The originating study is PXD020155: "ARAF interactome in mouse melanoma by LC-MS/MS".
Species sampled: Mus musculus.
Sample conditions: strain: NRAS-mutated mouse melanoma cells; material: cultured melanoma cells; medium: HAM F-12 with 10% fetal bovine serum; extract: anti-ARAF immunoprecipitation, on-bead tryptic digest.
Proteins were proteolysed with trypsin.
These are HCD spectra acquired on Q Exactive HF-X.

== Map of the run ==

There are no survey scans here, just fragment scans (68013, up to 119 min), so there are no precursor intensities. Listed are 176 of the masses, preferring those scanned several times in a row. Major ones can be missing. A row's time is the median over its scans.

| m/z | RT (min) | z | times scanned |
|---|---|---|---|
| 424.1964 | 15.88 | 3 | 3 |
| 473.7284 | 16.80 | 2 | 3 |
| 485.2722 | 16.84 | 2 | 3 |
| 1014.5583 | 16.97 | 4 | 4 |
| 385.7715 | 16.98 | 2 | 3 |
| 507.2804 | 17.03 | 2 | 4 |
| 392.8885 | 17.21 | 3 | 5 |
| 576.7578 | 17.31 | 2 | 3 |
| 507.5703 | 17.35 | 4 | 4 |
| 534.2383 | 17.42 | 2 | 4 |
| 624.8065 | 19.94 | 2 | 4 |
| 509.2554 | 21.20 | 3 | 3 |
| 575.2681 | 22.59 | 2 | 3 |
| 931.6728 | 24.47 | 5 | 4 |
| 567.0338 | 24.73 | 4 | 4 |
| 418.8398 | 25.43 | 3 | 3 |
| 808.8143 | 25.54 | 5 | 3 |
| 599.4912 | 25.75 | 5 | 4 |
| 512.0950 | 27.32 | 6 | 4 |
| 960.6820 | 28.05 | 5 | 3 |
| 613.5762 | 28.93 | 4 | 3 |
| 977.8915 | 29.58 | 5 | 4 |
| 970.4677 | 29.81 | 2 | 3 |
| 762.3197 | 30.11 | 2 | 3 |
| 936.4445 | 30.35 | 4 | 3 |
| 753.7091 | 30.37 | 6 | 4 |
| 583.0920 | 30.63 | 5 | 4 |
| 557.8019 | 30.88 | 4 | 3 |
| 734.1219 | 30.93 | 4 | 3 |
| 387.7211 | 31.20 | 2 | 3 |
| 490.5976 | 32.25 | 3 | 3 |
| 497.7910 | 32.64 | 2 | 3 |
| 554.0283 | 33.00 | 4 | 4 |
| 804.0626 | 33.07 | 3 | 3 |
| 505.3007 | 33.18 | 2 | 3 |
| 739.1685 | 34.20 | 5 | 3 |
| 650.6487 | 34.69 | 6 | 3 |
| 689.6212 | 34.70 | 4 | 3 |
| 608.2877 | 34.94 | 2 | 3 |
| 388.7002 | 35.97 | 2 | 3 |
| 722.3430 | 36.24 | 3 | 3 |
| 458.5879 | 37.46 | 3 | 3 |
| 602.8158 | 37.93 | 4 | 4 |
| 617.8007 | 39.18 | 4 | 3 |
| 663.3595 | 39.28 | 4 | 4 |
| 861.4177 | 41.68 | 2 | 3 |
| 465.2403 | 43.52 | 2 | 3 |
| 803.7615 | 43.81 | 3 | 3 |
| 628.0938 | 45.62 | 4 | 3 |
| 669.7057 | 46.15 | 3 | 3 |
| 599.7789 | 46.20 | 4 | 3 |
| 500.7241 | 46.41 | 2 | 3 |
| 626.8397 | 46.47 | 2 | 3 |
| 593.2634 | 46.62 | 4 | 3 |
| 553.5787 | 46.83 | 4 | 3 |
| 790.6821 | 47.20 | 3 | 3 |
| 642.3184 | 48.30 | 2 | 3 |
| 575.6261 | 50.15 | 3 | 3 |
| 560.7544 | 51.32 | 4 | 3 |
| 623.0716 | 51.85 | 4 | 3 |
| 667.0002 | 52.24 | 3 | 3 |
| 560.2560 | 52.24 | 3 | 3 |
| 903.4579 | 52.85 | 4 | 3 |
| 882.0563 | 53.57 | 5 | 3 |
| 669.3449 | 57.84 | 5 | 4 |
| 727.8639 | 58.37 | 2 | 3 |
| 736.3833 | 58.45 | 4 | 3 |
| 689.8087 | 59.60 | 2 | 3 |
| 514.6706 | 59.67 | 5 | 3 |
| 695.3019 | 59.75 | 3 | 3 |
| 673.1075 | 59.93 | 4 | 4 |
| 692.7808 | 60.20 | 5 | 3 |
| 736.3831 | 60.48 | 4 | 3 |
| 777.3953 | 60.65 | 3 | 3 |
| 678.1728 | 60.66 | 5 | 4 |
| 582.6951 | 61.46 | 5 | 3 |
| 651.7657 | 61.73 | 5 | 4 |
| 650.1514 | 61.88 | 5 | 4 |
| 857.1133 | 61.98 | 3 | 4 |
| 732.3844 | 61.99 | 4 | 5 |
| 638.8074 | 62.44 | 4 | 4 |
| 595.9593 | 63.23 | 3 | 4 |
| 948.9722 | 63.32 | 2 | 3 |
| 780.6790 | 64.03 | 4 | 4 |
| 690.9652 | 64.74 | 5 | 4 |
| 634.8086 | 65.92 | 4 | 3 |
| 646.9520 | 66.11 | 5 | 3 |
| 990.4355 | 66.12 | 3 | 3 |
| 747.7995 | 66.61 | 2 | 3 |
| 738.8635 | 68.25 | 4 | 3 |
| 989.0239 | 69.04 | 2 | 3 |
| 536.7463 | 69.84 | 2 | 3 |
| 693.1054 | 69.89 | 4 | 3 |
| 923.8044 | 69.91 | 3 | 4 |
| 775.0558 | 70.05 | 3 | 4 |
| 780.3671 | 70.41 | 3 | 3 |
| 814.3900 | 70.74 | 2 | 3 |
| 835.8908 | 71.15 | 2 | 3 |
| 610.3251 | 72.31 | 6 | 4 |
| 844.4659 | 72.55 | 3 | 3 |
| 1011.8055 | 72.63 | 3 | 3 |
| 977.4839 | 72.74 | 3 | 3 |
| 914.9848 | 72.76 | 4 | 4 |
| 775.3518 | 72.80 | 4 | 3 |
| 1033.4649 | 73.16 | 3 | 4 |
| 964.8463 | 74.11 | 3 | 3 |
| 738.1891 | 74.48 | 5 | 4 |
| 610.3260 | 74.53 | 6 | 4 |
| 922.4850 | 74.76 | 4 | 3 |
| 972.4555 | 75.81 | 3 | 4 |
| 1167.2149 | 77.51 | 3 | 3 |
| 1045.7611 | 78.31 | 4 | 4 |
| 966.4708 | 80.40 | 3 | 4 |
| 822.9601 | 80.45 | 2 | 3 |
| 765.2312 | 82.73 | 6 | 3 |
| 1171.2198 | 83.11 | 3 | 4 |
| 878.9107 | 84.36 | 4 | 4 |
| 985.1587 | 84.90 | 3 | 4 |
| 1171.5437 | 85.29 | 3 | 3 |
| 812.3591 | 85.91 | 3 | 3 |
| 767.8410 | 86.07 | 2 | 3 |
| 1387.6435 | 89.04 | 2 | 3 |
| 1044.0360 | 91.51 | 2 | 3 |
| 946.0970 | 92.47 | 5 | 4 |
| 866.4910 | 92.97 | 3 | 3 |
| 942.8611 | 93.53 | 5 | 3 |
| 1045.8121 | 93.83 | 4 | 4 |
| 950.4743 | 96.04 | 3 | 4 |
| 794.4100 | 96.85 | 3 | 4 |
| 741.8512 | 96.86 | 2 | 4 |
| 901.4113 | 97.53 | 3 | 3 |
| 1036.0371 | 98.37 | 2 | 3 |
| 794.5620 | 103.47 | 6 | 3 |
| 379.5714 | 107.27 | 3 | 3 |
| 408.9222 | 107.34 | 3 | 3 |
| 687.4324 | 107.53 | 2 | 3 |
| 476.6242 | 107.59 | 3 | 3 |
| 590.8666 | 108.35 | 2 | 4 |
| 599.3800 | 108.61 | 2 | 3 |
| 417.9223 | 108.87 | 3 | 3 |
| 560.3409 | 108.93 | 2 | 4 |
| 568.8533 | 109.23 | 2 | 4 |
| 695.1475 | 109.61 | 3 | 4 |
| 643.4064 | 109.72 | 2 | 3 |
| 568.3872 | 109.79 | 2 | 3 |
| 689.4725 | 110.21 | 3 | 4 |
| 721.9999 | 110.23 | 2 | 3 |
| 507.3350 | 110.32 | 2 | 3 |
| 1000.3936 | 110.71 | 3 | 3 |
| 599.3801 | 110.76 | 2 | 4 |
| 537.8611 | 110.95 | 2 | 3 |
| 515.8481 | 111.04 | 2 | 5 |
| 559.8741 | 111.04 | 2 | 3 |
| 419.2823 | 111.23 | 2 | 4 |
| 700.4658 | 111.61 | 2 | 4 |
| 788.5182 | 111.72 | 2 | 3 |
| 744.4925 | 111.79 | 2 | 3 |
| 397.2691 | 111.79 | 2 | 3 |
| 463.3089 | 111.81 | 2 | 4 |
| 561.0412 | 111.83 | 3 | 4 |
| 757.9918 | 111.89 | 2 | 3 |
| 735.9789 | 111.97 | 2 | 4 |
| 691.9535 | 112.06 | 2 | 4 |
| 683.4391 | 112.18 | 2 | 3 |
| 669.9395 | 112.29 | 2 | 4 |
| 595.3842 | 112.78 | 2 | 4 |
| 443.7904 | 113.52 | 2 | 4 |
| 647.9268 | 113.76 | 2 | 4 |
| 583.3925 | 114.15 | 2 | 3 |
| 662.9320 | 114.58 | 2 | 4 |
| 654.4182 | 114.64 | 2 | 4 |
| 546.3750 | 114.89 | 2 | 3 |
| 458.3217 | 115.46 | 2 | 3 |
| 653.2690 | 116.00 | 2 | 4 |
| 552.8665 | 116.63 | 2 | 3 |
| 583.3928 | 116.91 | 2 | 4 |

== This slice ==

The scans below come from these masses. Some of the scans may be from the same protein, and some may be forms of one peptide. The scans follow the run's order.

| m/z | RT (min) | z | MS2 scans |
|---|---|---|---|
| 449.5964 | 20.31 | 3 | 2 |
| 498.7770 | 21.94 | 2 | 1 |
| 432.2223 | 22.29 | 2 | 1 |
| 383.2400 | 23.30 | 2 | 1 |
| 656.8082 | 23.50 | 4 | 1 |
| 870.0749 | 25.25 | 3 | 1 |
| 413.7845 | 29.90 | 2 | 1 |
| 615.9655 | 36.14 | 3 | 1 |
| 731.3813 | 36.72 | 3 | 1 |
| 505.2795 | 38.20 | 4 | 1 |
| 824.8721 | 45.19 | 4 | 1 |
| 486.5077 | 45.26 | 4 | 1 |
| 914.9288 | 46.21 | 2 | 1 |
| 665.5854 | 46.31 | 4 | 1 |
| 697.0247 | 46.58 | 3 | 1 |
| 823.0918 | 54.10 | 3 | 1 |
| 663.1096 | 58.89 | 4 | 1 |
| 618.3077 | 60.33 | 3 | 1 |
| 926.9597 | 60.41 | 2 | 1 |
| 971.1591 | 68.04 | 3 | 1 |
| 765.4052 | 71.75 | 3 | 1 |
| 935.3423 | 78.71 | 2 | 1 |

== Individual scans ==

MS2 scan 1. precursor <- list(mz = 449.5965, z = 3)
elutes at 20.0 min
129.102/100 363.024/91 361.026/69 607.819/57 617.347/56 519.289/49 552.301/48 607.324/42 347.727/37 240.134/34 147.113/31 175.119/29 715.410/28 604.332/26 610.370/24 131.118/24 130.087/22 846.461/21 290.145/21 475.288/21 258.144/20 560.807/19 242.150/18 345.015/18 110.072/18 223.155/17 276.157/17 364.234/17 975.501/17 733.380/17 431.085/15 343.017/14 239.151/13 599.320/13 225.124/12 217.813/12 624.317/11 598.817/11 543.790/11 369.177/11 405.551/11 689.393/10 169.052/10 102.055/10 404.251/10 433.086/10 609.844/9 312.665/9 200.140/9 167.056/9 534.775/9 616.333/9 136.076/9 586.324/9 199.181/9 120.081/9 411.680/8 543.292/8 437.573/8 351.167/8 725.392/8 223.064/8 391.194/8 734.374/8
Assignment: IIRTSSGISREK
Match confidence: 0.95
Competing matches: ILRTSSGSIREK (0.05)
Peak labels under the best match: 102.06 -> immonium E; 129.10 -> y1-18; 130.09 -> y1-17; 147.11 -> y1; 199.18 -> a2; 258.14 -> y2-18; 276.16 -> y2; 519.29 -> y4; 560.81 -> y10^2; 617.35 -> y11^2; 689.39 -> y6; 715.41 -> b7
Probable second peptide in the scan: IQKELEEAKEK (3+), giving 242.15 -> b2; 404.25 -> y3; 475.29 -> y4; 604.33 -> y5; 846.46 -> y7; 975.50 -> y8

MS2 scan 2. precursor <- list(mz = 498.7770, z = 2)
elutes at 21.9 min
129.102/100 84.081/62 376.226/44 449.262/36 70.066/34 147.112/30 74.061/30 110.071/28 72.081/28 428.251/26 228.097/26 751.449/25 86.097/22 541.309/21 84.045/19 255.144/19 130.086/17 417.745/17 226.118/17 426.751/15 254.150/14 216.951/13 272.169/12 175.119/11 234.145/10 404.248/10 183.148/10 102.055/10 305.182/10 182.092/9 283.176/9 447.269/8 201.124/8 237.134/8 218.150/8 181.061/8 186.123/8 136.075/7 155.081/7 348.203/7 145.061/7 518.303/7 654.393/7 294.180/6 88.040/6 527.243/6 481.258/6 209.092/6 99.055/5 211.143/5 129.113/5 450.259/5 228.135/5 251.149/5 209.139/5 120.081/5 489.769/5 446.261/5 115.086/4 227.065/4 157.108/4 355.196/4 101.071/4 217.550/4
Assignment: GSTPLHVASK
Match confidence: 0.99
Peak labels: 70.07 -> immonium P; 72.08 -> immonium V; 74.06 -> immonium T; 84.08 -> immonium K-17; 86.10 -> immonium L/I; 110.07 -> immonium H; 129.10 -> y1-18; 130.09 -> y1-17; 145.06 -> b2; 147.11 -> y1; 228.10 -> b3-18; 234.15 -> y2; 305.18 -> y3; 348.20 -> int PLH; 376.23 -> y7^2; 404.25 -> y4; 417.75 -> y8-18^2; 426.75 -> y8^2; 447.27 -> int PLHV; 489.77 -> p-18^2; 541.31 -> y5; 654.39 -> y6; 751.45 -> y7

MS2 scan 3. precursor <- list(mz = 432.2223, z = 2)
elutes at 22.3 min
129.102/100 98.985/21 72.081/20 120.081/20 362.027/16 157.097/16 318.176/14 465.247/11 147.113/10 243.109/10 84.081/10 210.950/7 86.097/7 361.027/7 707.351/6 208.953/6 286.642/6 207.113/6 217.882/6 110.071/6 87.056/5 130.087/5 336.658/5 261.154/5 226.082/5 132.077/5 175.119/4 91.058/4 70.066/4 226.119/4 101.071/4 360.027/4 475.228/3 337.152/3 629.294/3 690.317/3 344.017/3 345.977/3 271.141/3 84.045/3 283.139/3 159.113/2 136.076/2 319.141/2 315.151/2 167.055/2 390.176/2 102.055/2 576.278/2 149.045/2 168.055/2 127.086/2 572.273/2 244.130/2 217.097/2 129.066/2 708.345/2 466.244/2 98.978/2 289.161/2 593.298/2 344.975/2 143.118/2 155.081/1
Assignment: GVNQFGNK
Match confidence: 0.99
Peak labels: 72.08 -> immonium V; 84.05 -> immonium Q-17; 84.08 -> immonium K-17; 87.06 -> immonium N; 101.07 -> immonium Q; 120.08 -> immonium F; 129.10 -> a2; 130.09 -> y1-17; 147.11 -> y1; 157.10 -> b2; 243.11 -> int NQ; 244.13 -> y2-17; 261.15 -> y2; 271.14 -> b3; 318.18 -> y3; 319.14 -> int FGN; 390.18 -> int NQF; 465.25 -> y4; 576.28 -> y5-17; 593.30 -> y5; 690.32 -> y6-17; 707.35 -> y6

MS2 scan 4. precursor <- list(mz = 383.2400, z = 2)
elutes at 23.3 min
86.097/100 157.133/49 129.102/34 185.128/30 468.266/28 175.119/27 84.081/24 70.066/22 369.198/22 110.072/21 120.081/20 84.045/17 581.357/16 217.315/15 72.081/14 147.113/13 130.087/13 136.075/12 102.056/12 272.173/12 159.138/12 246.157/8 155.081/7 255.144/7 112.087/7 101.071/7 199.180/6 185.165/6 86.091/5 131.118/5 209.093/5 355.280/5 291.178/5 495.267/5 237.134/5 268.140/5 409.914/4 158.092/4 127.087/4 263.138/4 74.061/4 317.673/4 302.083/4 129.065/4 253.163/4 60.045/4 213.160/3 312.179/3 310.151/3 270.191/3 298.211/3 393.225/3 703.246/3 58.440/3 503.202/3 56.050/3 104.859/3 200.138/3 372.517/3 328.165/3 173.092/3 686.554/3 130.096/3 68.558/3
Assignment: ALIVGHR
Match confidence: 0.95
Peak labels: 72.08 -> immonium V; 86.10 -> immonium L/I; 110.07 -> immonium H; 112.09 -> immonium R-17; 157.13 -> a2; 158.09 -> y1-17; 175.12 -> y1; 185.13 -> b2; 185.17 -> int IV-28; 213.16 -> int IV; 291.18 -> y5^2; 298.21 -> b3; 312.18 -> y2; 369.20 -> y3; 468.27 -> y4; 581.36 -> y5

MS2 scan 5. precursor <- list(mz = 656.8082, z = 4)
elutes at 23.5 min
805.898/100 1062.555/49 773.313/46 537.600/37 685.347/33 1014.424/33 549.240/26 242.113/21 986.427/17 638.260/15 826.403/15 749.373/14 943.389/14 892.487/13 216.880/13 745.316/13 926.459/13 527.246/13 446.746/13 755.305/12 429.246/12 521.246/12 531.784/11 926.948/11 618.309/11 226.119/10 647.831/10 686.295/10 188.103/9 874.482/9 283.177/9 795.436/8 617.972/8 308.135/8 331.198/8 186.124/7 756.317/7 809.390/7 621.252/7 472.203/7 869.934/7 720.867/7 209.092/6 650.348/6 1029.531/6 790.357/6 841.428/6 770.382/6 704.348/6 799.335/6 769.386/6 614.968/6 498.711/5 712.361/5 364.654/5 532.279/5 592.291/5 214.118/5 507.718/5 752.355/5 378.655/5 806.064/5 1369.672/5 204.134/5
Assignment: GDRGENGSP[Oxidation]GAP[Oxidation]GAP[Oxidation]GHP[Oxidation]GPPGPVGPSGK
Match confidence: 0.35
Peak labels: 186.12 -> y2-18; 204.13 -> y2; 214.12 -> y5-18^2; 242.11 -> int P[Oxidation]GA; 308.14 -> int P[Oxidation]GH; 378.66 -> b8-17^2; 446.75 -> y10^2; 472.20 -> b10^2; 498.71 -> b11-18^2; 507.72 -> b11^2; 531.78 -> y12^2; 537.60 -> y18^3; 549.24 -> int P[Oxidation]GAP[Oxidation]GH; 617.97 -> y21^3; 618.31 -> y21^3 isotope; 685.35 -> y15^2; 686.30 -> b7; 712.36 -> y16-17^2; 720.87 -> y16^2; 749.37 -> y17^2; 755.31 -> b8-18; 773.31 -> b8; 795.44 -> y9; 805.90 -> y18^2; 841.43 -> y19^2; 869.93 -> y20^2; 874.48 -> y10-18; 892.49 -> y10; 926.46 -> y21^2; 943.39 -> b10; 986.43 -> a11; 1014.42 -> b11; 1062.56 -> y12; 1369.67 -> y15

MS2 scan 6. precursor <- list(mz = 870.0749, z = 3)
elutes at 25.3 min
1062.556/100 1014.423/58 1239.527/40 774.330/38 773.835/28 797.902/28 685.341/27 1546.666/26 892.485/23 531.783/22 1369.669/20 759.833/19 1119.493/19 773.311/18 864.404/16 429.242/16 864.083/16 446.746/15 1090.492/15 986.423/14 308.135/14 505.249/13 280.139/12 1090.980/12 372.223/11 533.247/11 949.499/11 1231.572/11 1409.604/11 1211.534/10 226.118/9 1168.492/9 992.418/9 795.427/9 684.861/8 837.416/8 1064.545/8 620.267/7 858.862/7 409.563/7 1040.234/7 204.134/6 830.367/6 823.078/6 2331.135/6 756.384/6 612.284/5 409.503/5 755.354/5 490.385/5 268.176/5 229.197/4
Assignment: GDRGENGSP[Oxidation]GAPGAP[Oxidation]GHP[Oxidation]GPPGPVGPSGK
Match confidence: 0.35
Peak labels: 204.13 -> y2; 226.12 -> int GAP; 308.14 -> int P[Oxidation]GH; 446.75 -> y10^2; 531.78 -> y12^2; 533.25 -> int PGAP[Oxidation]GH; 620.27 -> b14^2; 685.34 -> y15^2; 773.31 -> b8; 773.84 -> b17^2; 774.33 -> b17^2 isotope; 795.43 -> y9; 797.90 -> y18^2; 830.37 -> b18^2; 858.86 -> b19^2; 864.08 -> p-18^3; 864.40 -> p-17^3; 892.49 -> y10; 949.50 -> y11; 986.42 -> a11; 1014.42 -> b11; 1062.56 -> y12; 1168.49 -> b13; 1211.53 -> a14; 1231.57 -> b28^2; 1239.53 -> b14; 1369.67 -> y15; 1409.60 -> b16; 1546.67 -> b17

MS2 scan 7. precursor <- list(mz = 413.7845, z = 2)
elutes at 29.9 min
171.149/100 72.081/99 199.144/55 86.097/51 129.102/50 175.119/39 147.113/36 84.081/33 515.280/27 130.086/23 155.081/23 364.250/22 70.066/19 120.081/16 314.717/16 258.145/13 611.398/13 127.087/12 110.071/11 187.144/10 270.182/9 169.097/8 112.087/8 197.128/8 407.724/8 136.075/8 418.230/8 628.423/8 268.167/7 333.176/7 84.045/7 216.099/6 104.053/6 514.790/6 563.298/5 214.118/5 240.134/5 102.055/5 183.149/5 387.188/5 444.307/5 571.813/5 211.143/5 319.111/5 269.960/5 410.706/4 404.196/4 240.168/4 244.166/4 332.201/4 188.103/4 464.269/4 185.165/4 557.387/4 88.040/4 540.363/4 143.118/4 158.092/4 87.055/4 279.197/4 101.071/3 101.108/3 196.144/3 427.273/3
Assignment: VVALLRR
Match confidence: 0.70
Peak labels: 72.08 -> immonium V; 86.10 -> immonium L/I; 112.09 -> immonium R-17; 158.09 -> y1-17; 171.15 -> a2; 175.12 -> y1; 199.14 -> b2; 270.18 -> b3; 279.20 -> y4^2; 314.72 -> y5^2; 364.25 -> y6^2; 427.27 -> y3-17; 444.31 -> y3; 540.36 -> y4-17; 557.39 -> y4; 611.40 -> y5-17; 628.42 -> y5

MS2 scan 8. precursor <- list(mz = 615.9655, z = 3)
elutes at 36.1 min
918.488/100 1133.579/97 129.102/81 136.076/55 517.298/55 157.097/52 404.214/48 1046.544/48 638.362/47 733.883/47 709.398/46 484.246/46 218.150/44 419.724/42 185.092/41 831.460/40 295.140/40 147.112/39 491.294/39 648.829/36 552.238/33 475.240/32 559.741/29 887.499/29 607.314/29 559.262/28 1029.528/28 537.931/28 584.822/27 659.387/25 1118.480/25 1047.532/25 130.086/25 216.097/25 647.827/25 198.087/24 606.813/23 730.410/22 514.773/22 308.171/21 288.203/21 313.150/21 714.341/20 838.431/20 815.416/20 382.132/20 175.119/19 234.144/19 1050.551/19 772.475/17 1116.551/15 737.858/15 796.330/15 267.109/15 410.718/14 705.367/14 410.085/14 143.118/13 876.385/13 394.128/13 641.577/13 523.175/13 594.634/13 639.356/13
Assignment: VAHEDPM[Oxidation]YDIIRENK
Match confidence: 0.99
Peak labels: 129.10 -> y1-18; 130.09 -> y1-17; 136.08 -> immonium Y; 143.12 -> a2; 147.11 -> y1; 308.17 -> b3; 552.24 -> b5; 559.26 -> y13^3; 594.63 -> p-64^3; 647.83 -> y10^2; 659.39 -> y5; 772.48 -> y6; 796.33 -> b7; 887.50 -> y7; 1050.55 -> y8

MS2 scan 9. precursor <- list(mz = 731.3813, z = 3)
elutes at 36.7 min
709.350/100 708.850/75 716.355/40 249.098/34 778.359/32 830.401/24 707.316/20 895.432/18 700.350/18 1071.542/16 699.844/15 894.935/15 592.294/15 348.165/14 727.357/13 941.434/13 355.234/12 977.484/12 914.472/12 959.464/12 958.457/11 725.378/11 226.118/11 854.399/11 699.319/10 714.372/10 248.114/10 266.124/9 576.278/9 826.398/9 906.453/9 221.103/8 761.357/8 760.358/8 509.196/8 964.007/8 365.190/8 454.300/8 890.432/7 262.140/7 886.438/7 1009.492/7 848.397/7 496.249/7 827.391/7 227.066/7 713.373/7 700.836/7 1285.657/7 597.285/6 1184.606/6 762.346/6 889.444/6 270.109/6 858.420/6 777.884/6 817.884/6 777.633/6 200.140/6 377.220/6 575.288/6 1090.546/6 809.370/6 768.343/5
Assignment: QHVIDGEKTIIQNPTDQQK
Match confidence: 0.90
Peak labels: 248.11 -> b2-18; 249.10 -> b2-17; 266.12 -> b2; 348.17 -> b3-17; 355.23 -> int IIQ; 365.19 -> b3; 496.25 -> b9-17^2; 575.29 -> b5-18; 576.28 -> b5-17; 699.32 -> y6-17; 716.36 -> y6; 725.38 -> p-18^3; 761.36 -> b7-18; 762.35 -> b7-17; 830.40 -> y7; 886.44 -> b16-18^2; 889.44 -> b8-18; 890.43 -> b8-17; 914.47 -> y16^2; 941.43 -> y8-17; 958.46 -> y8; 959.46 -> y8 isotope; 964.01 -> y17^2; 1071.54 -> y9; 1285.66 -> y11

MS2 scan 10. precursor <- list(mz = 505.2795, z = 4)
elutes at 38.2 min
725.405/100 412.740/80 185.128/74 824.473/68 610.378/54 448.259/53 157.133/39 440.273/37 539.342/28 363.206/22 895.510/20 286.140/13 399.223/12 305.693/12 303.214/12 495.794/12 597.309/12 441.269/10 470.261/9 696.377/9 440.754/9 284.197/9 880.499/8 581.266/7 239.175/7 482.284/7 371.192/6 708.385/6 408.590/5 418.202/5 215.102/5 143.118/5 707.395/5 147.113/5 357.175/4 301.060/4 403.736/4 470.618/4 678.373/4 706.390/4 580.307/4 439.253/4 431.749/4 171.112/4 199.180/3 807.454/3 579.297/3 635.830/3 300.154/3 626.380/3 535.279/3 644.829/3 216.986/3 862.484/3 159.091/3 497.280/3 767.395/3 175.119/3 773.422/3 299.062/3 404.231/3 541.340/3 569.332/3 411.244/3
Assignment: no peptide assigned

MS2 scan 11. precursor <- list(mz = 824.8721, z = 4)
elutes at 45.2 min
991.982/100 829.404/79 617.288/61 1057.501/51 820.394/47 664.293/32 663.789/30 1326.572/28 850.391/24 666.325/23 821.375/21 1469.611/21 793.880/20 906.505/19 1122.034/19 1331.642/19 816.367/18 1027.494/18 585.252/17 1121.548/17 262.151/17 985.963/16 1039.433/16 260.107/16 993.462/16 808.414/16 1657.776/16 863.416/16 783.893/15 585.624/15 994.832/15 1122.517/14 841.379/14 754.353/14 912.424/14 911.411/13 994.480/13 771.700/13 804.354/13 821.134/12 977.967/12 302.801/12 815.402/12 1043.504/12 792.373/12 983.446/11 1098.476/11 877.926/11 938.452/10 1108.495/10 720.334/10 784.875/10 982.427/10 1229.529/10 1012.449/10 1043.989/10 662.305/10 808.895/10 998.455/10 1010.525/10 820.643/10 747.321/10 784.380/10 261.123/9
Assignment: GSRPMSMYETGSGQKPYLPMGEASHPEESR
Match confidence: 0.90
Peak labels: 262.15 -> y2; 617.29 -> y5; 663.79 -> y12^2; 664.29 -> y12^2 isotope; 720.33 -> y13^2; 747.32 -> b7; 754.35 -> y6; 841.38 -> y7; 850.39 -> y15^2; 912.42 -> y8; 985.96 -> b18^2; 998.46 -> y18-17^2; 1012.45 -> b28^3; 1039.43 -> b9; 1098.48 -> y10; 1229.53 -> y11; 1326.57 -> y12; 1469.61 -> b14

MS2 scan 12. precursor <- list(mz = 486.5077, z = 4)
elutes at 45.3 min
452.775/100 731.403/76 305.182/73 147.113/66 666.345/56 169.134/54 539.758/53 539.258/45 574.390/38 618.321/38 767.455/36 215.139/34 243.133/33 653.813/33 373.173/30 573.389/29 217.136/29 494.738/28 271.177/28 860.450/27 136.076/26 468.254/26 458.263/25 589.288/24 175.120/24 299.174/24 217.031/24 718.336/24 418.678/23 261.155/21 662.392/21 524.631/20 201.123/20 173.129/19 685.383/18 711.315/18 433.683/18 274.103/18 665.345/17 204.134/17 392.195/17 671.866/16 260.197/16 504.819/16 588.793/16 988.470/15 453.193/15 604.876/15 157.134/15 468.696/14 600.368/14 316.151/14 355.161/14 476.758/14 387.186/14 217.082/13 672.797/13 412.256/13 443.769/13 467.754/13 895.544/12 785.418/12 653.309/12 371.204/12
Assignment: LMEDMDTVIKPRPQAAK
Match confidence: 0.90
Peak labels: 147.11 -> y1; 201.12 -> y2-17; 217.14 -> a2; 271.18 -> y3-18; 504.82 -> y9^2; 588.79 -> b10^2; 604.88 -> y11^2; 662.39 -> y12^2; 767.46 -> y7; 785.42 -> y14^2; 895.54 -> y8

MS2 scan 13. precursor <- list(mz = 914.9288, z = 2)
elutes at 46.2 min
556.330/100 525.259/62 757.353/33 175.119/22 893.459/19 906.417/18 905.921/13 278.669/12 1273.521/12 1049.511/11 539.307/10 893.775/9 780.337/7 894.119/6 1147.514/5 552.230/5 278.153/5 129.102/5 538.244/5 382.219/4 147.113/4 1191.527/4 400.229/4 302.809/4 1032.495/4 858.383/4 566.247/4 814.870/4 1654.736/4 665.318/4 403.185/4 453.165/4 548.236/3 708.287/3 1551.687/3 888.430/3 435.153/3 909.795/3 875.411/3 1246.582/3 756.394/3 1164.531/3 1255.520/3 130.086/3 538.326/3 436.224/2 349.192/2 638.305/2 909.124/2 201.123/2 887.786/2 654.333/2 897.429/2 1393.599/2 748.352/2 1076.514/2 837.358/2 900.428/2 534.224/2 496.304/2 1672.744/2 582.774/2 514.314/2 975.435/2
Assignment: no peptide assigned

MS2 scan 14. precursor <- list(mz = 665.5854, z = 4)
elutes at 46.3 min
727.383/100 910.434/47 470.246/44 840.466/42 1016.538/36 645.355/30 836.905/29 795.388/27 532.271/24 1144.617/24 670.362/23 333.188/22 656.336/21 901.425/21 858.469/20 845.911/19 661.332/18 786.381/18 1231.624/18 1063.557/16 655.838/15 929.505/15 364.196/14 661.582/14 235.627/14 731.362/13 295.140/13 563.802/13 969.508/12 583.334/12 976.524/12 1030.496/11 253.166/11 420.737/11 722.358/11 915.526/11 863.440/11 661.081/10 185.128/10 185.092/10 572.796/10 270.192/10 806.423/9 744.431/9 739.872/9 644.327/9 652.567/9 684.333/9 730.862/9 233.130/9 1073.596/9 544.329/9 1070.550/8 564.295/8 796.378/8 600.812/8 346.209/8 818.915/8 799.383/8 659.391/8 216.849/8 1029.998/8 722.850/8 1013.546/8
Assignment: LRPYFEGLSHSSSQTEIGSIHSAR
Match confidence: 0.99
Peak labels: 235.63 -> y4^2; 253.17 -> b2-17; 270.19 -> b2; 333.19 -> y3; 364.20 -> y7^2; 420.74 -> y8^2; 470.25 -> y4; 564.30 -> int RPYF; 583.33 -> y5; 600.81 -> b10^2; 644.33 -> b11^2; 661.08 -> p-18^4; 661.33 -> p-17^4; 661.58 -> p-17^4 isotope; 670.36 -> y6; 722.36 -> b13-18^2; 722.85 -> b13-17^2; 727.38 -> y7; 731.36 -> b13^2; 786.38 -> b14-18^2; 795.39 -> b14^2; 806.42 -> b6; 836.91 -> b15-18^2; 840.47 -> y8; 845.91 -> b15^2; 863.44 -> b7; 901.43 -> b16-18^2; 910.43 -> b16^2; 969.51 -> y9; 976.52 -> b8; 1030.00 -> b19-18^2; 1030.50 -> b19-17^2; 1063.56 -> b9; 1070.55 -> y10

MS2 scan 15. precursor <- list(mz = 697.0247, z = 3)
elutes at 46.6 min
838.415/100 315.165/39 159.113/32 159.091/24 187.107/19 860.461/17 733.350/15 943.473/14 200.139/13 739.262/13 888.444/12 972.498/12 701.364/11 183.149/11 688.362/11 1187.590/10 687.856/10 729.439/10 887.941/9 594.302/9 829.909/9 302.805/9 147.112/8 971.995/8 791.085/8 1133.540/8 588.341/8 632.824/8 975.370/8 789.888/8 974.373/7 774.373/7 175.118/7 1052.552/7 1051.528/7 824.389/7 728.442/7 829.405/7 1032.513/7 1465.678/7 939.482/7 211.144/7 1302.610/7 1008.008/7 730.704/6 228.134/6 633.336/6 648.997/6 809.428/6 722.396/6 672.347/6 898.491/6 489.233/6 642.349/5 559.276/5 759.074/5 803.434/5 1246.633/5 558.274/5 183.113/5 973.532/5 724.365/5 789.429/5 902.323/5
Assignment: not identified

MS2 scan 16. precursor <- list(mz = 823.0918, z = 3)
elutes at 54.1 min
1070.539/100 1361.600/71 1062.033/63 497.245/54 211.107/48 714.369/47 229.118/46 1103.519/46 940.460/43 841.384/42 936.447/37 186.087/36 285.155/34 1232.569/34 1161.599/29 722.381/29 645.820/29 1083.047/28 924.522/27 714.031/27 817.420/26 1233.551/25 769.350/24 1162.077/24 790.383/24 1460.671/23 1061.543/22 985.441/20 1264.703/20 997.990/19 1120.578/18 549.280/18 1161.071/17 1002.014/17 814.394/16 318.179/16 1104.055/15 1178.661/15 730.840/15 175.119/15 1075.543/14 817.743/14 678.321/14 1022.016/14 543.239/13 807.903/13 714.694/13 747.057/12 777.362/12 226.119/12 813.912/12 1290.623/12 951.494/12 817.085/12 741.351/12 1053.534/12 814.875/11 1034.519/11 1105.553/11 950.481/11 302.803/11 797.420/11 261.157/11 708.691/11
Assignment: [Acetyl]-SVVPPNRSQTGWPRGVNQFGNK
Match confidence: 0.90
Peak labels: 211.11 -> b2-18; 229.12 -> b2; 261.16 -> y2; 318.18 -> y3; 714.03 -> y19^3; 714.37 -> y19^3 isotope; 747.06 -> y20^3; 817.09 -> p-18^3; 817.42 -> p-17^3; 1002.01 -> b18^2; 1022.02 -> y18^2; 1061.54 -> y19-18^2; 1062.03 -> y19-17^2; 1070.54 -> y19^2; 1075.54 -> b19^2; 1104.06 -> b20^2; 1161.07 -> b21^2

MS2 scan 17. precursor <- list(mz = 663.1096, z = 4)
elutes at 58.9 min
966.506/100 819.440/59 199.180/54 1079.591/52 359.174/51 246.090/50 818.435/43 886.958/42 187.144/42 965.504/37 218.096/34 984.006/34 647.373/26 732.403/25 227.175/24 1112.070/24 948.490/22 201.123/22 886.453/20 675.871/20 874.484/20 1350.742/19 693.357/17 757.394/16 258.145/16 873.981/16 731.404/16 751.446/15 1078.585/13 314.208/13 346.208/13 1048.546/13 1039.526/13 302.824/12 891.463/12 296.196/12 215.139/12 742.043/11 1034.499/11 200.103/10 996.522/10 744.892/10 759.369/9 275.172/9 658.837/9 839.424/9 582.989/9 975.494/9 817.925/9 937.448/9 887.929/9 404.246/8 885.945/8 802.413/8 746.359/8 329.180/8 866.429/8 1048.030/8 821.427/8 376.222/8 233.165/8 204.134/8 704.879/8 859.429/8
Compared with scan 2, this peptide measures about 1652.87 Da heavier. Recurring here: scan 2's y4, y7 and y7^2.
Assignment: LLSLGAQANFFHPEKGSTPLHVASK
Match confidence: 0.90
Peak labels: 199.18 -> a2; 227.18 -> b2; 258.15 -> int SLG; 296.20 -> b3-18; 314.21 -> b3; 329.18 -> int SLGA; 376.22 -> y7^2; 404.25 -> y4; 675.87 -> y13^2; 751.45 -> y7; 817.93 -> y15^2; 818.44 -> b15-18^2; 891.46 -> y16^2; 948.49 -> y17^2; 975.49 -> y18-17^2; 984.01 -> y18^2; 1039.53 -> y19-17^2; 1048.03 -> y19^2; 1112.07 -> y21^2; 1350.74 -> y13
Probable second peptide in the scan: NMLFSGTNIAAGK (2+), giving 204.13 -> y2; 246.09 -> b2; 275.17 -> y3; 346.21 -> y4; 359.17 -> b3; 731.40 -> y8; 965.50 -> y10; 1078.59 -> y11

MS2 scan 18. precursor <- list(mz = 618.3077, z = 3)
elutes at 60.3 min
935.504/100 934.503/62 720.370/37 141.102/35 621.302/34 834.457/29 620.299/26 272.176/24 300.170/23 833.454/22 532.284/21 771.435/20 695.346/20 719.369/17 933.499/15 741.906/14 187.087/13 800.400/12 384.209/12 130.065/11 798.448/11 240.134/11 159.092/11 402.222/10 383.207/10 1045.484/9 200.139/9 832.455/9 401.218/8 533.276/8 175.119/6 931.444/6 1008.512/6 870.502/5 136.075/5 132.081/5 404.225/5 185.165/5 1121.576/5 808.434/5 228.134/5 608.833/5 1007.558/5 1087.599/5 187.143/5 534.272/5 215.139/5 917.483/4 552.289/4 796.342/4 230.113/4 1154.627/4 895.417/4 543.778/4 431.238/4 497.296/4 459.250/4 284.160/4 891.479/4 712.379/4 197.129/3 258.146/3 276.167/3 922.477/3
Assignment: NGFRPLDMNLYTQQR
Match confidence: 0.90
Peak labels: 136.08 -> immonium Y; 175.12 -> y1; 431.24 -> y3; 532.28 -> y4; 695.35 -> y5; 800.40 -> b7; 808.43 -> y6; 922.48 -> y7; 931.44 -> b8; 1045.48 -> b9
Probable second peptide in the scan: LWTLVSEQTR (2+), giving 276.17 -> y2; 300.17 -> b2; 401.22 -> b3; 404.23 -> y3; 620.30 -> y5; 719.37 -> y6; 832.46 -> y7; 933.50 -> y8

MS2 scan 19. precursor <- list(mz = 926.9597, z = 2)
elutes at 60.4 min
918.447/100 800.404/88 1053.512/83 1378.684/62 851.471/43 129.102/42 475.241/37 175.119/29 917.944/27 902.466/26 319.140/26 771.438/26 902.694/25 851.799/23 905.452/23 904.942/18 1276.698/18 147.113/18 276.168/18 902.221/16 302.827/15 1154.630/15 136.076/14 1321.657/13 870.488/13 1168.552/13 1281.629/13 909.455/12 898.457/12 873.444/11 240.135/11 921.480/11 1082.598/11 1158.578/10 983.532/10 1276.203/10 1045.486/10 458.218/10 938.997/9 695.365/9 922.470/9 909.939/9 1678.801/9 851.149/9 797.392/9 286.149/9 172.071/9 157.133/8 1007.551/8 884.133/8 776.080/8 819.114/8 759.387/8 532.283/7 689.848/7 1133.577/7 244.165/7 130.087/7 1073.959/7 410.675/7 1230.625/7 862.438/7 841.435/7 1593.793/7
Same neutral mass as scan 18, at another charge and at about the same time. The peaks in common include that scan's b7, b9, y1, y4 and y7.
Assignment: NGFRPLDMNLYTQQR
Match confidence: 0.99
Peak labels: 136.08 -> immonium Y; 172.07 -> b2; 175.12 -> y1; 286.15 -> y2-17; 319.14 -> b3; 458.22 -> b4-17; 475.24 -> b4; 532.28 -> y4; 689.85 -> y11^2; 759.39 -> y12-17^2; 800.40 -> b7; 841.44 -> y13^2; 905.45 -> y7-17; 917.94 -> p-18^2; 918.45 -> p-17^2; 922.47 -> y7; 1045.49 -> b9; 1053.51 -> y8; 1158.58 -> b10; 1168.55 -> y9; 1281.63 -> y10; 1321.66 -> b11; 1378.68 -> y11; 1678.80 -> b14

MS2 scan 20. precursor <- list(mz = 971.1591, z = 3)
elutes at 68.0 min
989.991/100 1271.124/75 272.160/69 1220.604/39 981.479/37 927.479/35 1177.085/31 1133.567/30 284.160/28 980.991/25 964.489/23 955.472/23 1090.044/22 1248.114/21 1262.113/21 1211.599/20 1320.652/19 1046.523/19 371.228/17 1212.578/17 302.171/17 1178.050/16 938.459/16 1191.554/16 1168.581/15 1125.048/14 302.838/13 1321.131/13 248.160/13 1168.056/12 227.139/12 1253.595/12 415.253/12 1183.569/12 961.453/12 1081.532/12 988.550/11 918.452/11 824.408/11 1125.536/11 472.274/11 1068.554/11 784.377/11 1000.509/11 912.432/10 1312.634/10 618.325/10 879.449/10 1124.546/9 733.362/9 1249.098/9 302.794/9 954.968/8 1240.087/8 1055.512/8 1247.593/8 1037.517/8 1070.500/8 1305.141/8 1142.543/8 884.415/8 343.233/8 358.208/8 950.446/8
Assignment: SALVTSSSSLPSFPSTLSWSRDESARR
Match confidence: 0.90
Peak labels: 272.16 -> b3; 284.16 -> int STL-18; 302.17 -> int STL; 343.23 -> a4; 371.23 -> b4; 472.27 -> b5; 618.33 -> y5; 733.36 -> b8; 824.41 -> y14^2; 980.99 -> y17-18^2; 981.48 -> y17-17^2; 989.99 -> y17^2; 1037.52 -> y18-18^2; 1046.52 -> y18^2; 1081.53 -> b21-17^2; 1090.04 -> b21^2; 1124.55 -> y20-18^2; 1125.05 -> y20-17^2; 1133.57 -> y20^2; 1168.06 -> y21-18^2; 1168.58 -> y21-17^2; 1177.09 -> y21^2; 1211.60 -> y22-18^2; 1220.60 -> y22^2; 1262.11 -> y23-18^2; 1271.12 -> y23^2; 1320.65 -> y24^2

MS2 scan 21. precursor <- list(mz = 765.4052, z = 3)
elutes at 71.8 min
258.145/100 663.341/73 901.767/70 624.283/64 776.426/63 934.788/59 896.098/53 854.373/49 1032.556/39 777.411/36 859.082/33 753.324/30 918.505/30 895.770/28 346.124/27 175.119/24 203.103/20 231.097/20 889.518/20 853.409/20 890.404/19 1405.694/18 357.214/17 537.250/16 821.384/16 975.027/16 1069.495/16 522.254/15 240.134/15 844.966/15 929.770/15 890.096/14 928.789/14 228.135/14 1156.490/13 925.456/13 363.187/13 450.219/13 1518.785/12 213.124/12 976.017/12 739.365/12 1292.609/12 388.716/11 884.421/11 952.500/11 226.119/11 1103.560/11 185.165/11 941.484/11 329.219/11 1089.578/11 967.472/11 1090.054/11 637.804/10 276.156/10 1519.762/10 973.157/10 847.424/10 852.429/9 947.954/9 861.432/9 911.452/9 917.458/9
Assignment: TEDLFENRLSSLIIGSSKER
Match confidence: 0.90
Peak labels: 175.12 -> y1; 203.10 -> a2; 231.10 -> b2; 240.13 -> int IGS-18; 258.15 -> int IGS; 346.12 -> b3; 388.72 -> y7^2; 637.80 -> b11-18^2; 663.34 -> y6; 776.43 -> y7; 844.97 -> y15^2; 918.51 -> y16^2; 1032.56 -> y18^2; 1292.61 -> b11; 1405.69 -> b12; 1518.79 -> b13

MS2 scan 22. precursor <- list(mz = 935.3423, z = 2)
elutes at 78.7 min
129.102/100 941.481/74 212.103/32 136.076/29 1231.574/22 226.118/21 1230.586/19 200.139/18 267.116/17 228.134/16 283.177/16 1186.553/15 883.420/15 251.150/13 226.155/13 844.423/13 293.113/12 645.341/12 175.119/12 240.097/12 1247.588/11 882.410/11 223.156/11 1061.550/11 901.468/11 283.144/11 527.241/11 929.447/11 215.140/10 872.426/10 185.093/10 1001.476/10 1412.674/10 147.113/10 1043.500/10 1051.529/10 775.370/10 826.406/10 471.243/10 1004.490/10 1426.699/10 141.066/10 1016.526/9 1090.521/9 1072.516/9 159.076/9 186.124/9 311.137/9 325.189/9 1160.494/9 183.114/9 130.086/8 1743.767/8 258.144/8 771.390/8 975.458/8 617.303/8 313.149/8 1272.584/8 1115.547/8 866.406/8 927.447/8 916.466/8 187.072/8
Assignment: unidentified

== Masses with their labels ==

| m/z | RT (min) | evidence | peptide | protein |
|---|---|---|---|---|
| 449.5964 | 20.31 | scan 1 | IIRTSSGISREK | Fam98b |
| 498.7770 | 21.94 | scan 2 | GSTPLHVASK | Git2 |
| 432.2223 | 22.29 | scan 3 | GVNQFGNK | Nudt21 |
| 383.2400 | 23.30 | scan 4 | ALIVGHR | Mrpl14 |
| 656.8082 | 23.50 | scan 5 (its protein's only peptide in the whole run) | GDRGENGSP[Oxidation]GAP[Oxidation]GAP[Oxidation]GHP[Oxidation]GPPGPVGPSGK (only a guess) | Col3a1, if the peptide is right (rests on one peptide) |
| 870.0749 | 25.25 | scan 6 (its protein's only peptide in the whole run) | GDRGENGSP[Oxidation]GAPGAP[Oxidation]GHP[Oxidation]GPPGPVGPSGK (only a guess) | Col3a1, if the peptide is right (rests on one peptide) |
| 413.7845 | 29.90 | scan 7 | VVALLRR (uncertain) | Pacs2 (or a close relative), if the peptide is right |
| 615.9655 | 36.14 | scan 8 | VAHEDPM[Oxidation]YDIIRENK | rp9 |
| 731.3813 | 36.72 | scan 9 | QHVIDGEKTIIQNPTDQQK | Pa2g4 |
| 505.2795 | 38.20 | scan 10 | no label | - |
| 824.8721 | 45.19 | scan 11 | GSRPMSMYETGSGQKPYLPMGEASHPEESR | Git2 |
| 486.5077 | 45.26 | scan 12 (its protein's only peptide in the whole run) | LMEDMDTVIKPRPQAAK | Camsap2 (rests on one peptide) |
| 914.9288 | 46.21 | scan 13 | no label | - |
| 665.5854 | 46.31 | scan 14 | LRPYFEGLSHSSSQTEIGSIHSAR | Pacs2 |
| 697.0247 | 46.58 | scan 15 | no label | - |
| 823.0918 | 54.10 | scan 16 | [Acetyl]-SVVPPNRSQTGWPRGVNQFGNK | Nudt21 |
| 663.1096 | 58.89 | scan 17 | LLSLGAQANFFHPEKGSTPLHVASK | Git2 |
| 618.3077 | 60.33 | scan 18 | NGFRPLDMNLYTQQR | Larp4b |
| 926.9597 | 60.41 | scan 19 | NGFRPLDMNLYTQQR | Larp4b |
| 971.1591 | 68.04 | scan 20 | SALVTSSSSLPSFPSTLSWSRDESARR | Git2 |
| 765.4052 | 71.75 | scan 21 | TEDLFENRLSSLIIGSSKER | Larp4b |
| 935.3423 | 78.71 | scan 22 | no label | - |

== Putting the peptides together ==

- Scans 2, 11, 17 and 20: 4 peptides of ARF GTPase-activating protein GIT2 (Git2, Q9JLQ2). These scans cover residues 152-176, 458-487 and 500-526 of its 708 residues.
- Scans 3 and 16: 2 peptides of Cleavage and polyadenylation specificity factor subunit 5 (Nudt21, Q9CQF3). These scans cover residues 2-23 of its 227 residues.
- Scans 18, 19 and 21: 2 peptides of La-related protein 4B (Larp4b, Q6A0A2). These scans cover residues 324-338 and 548-567 of its 741 residues.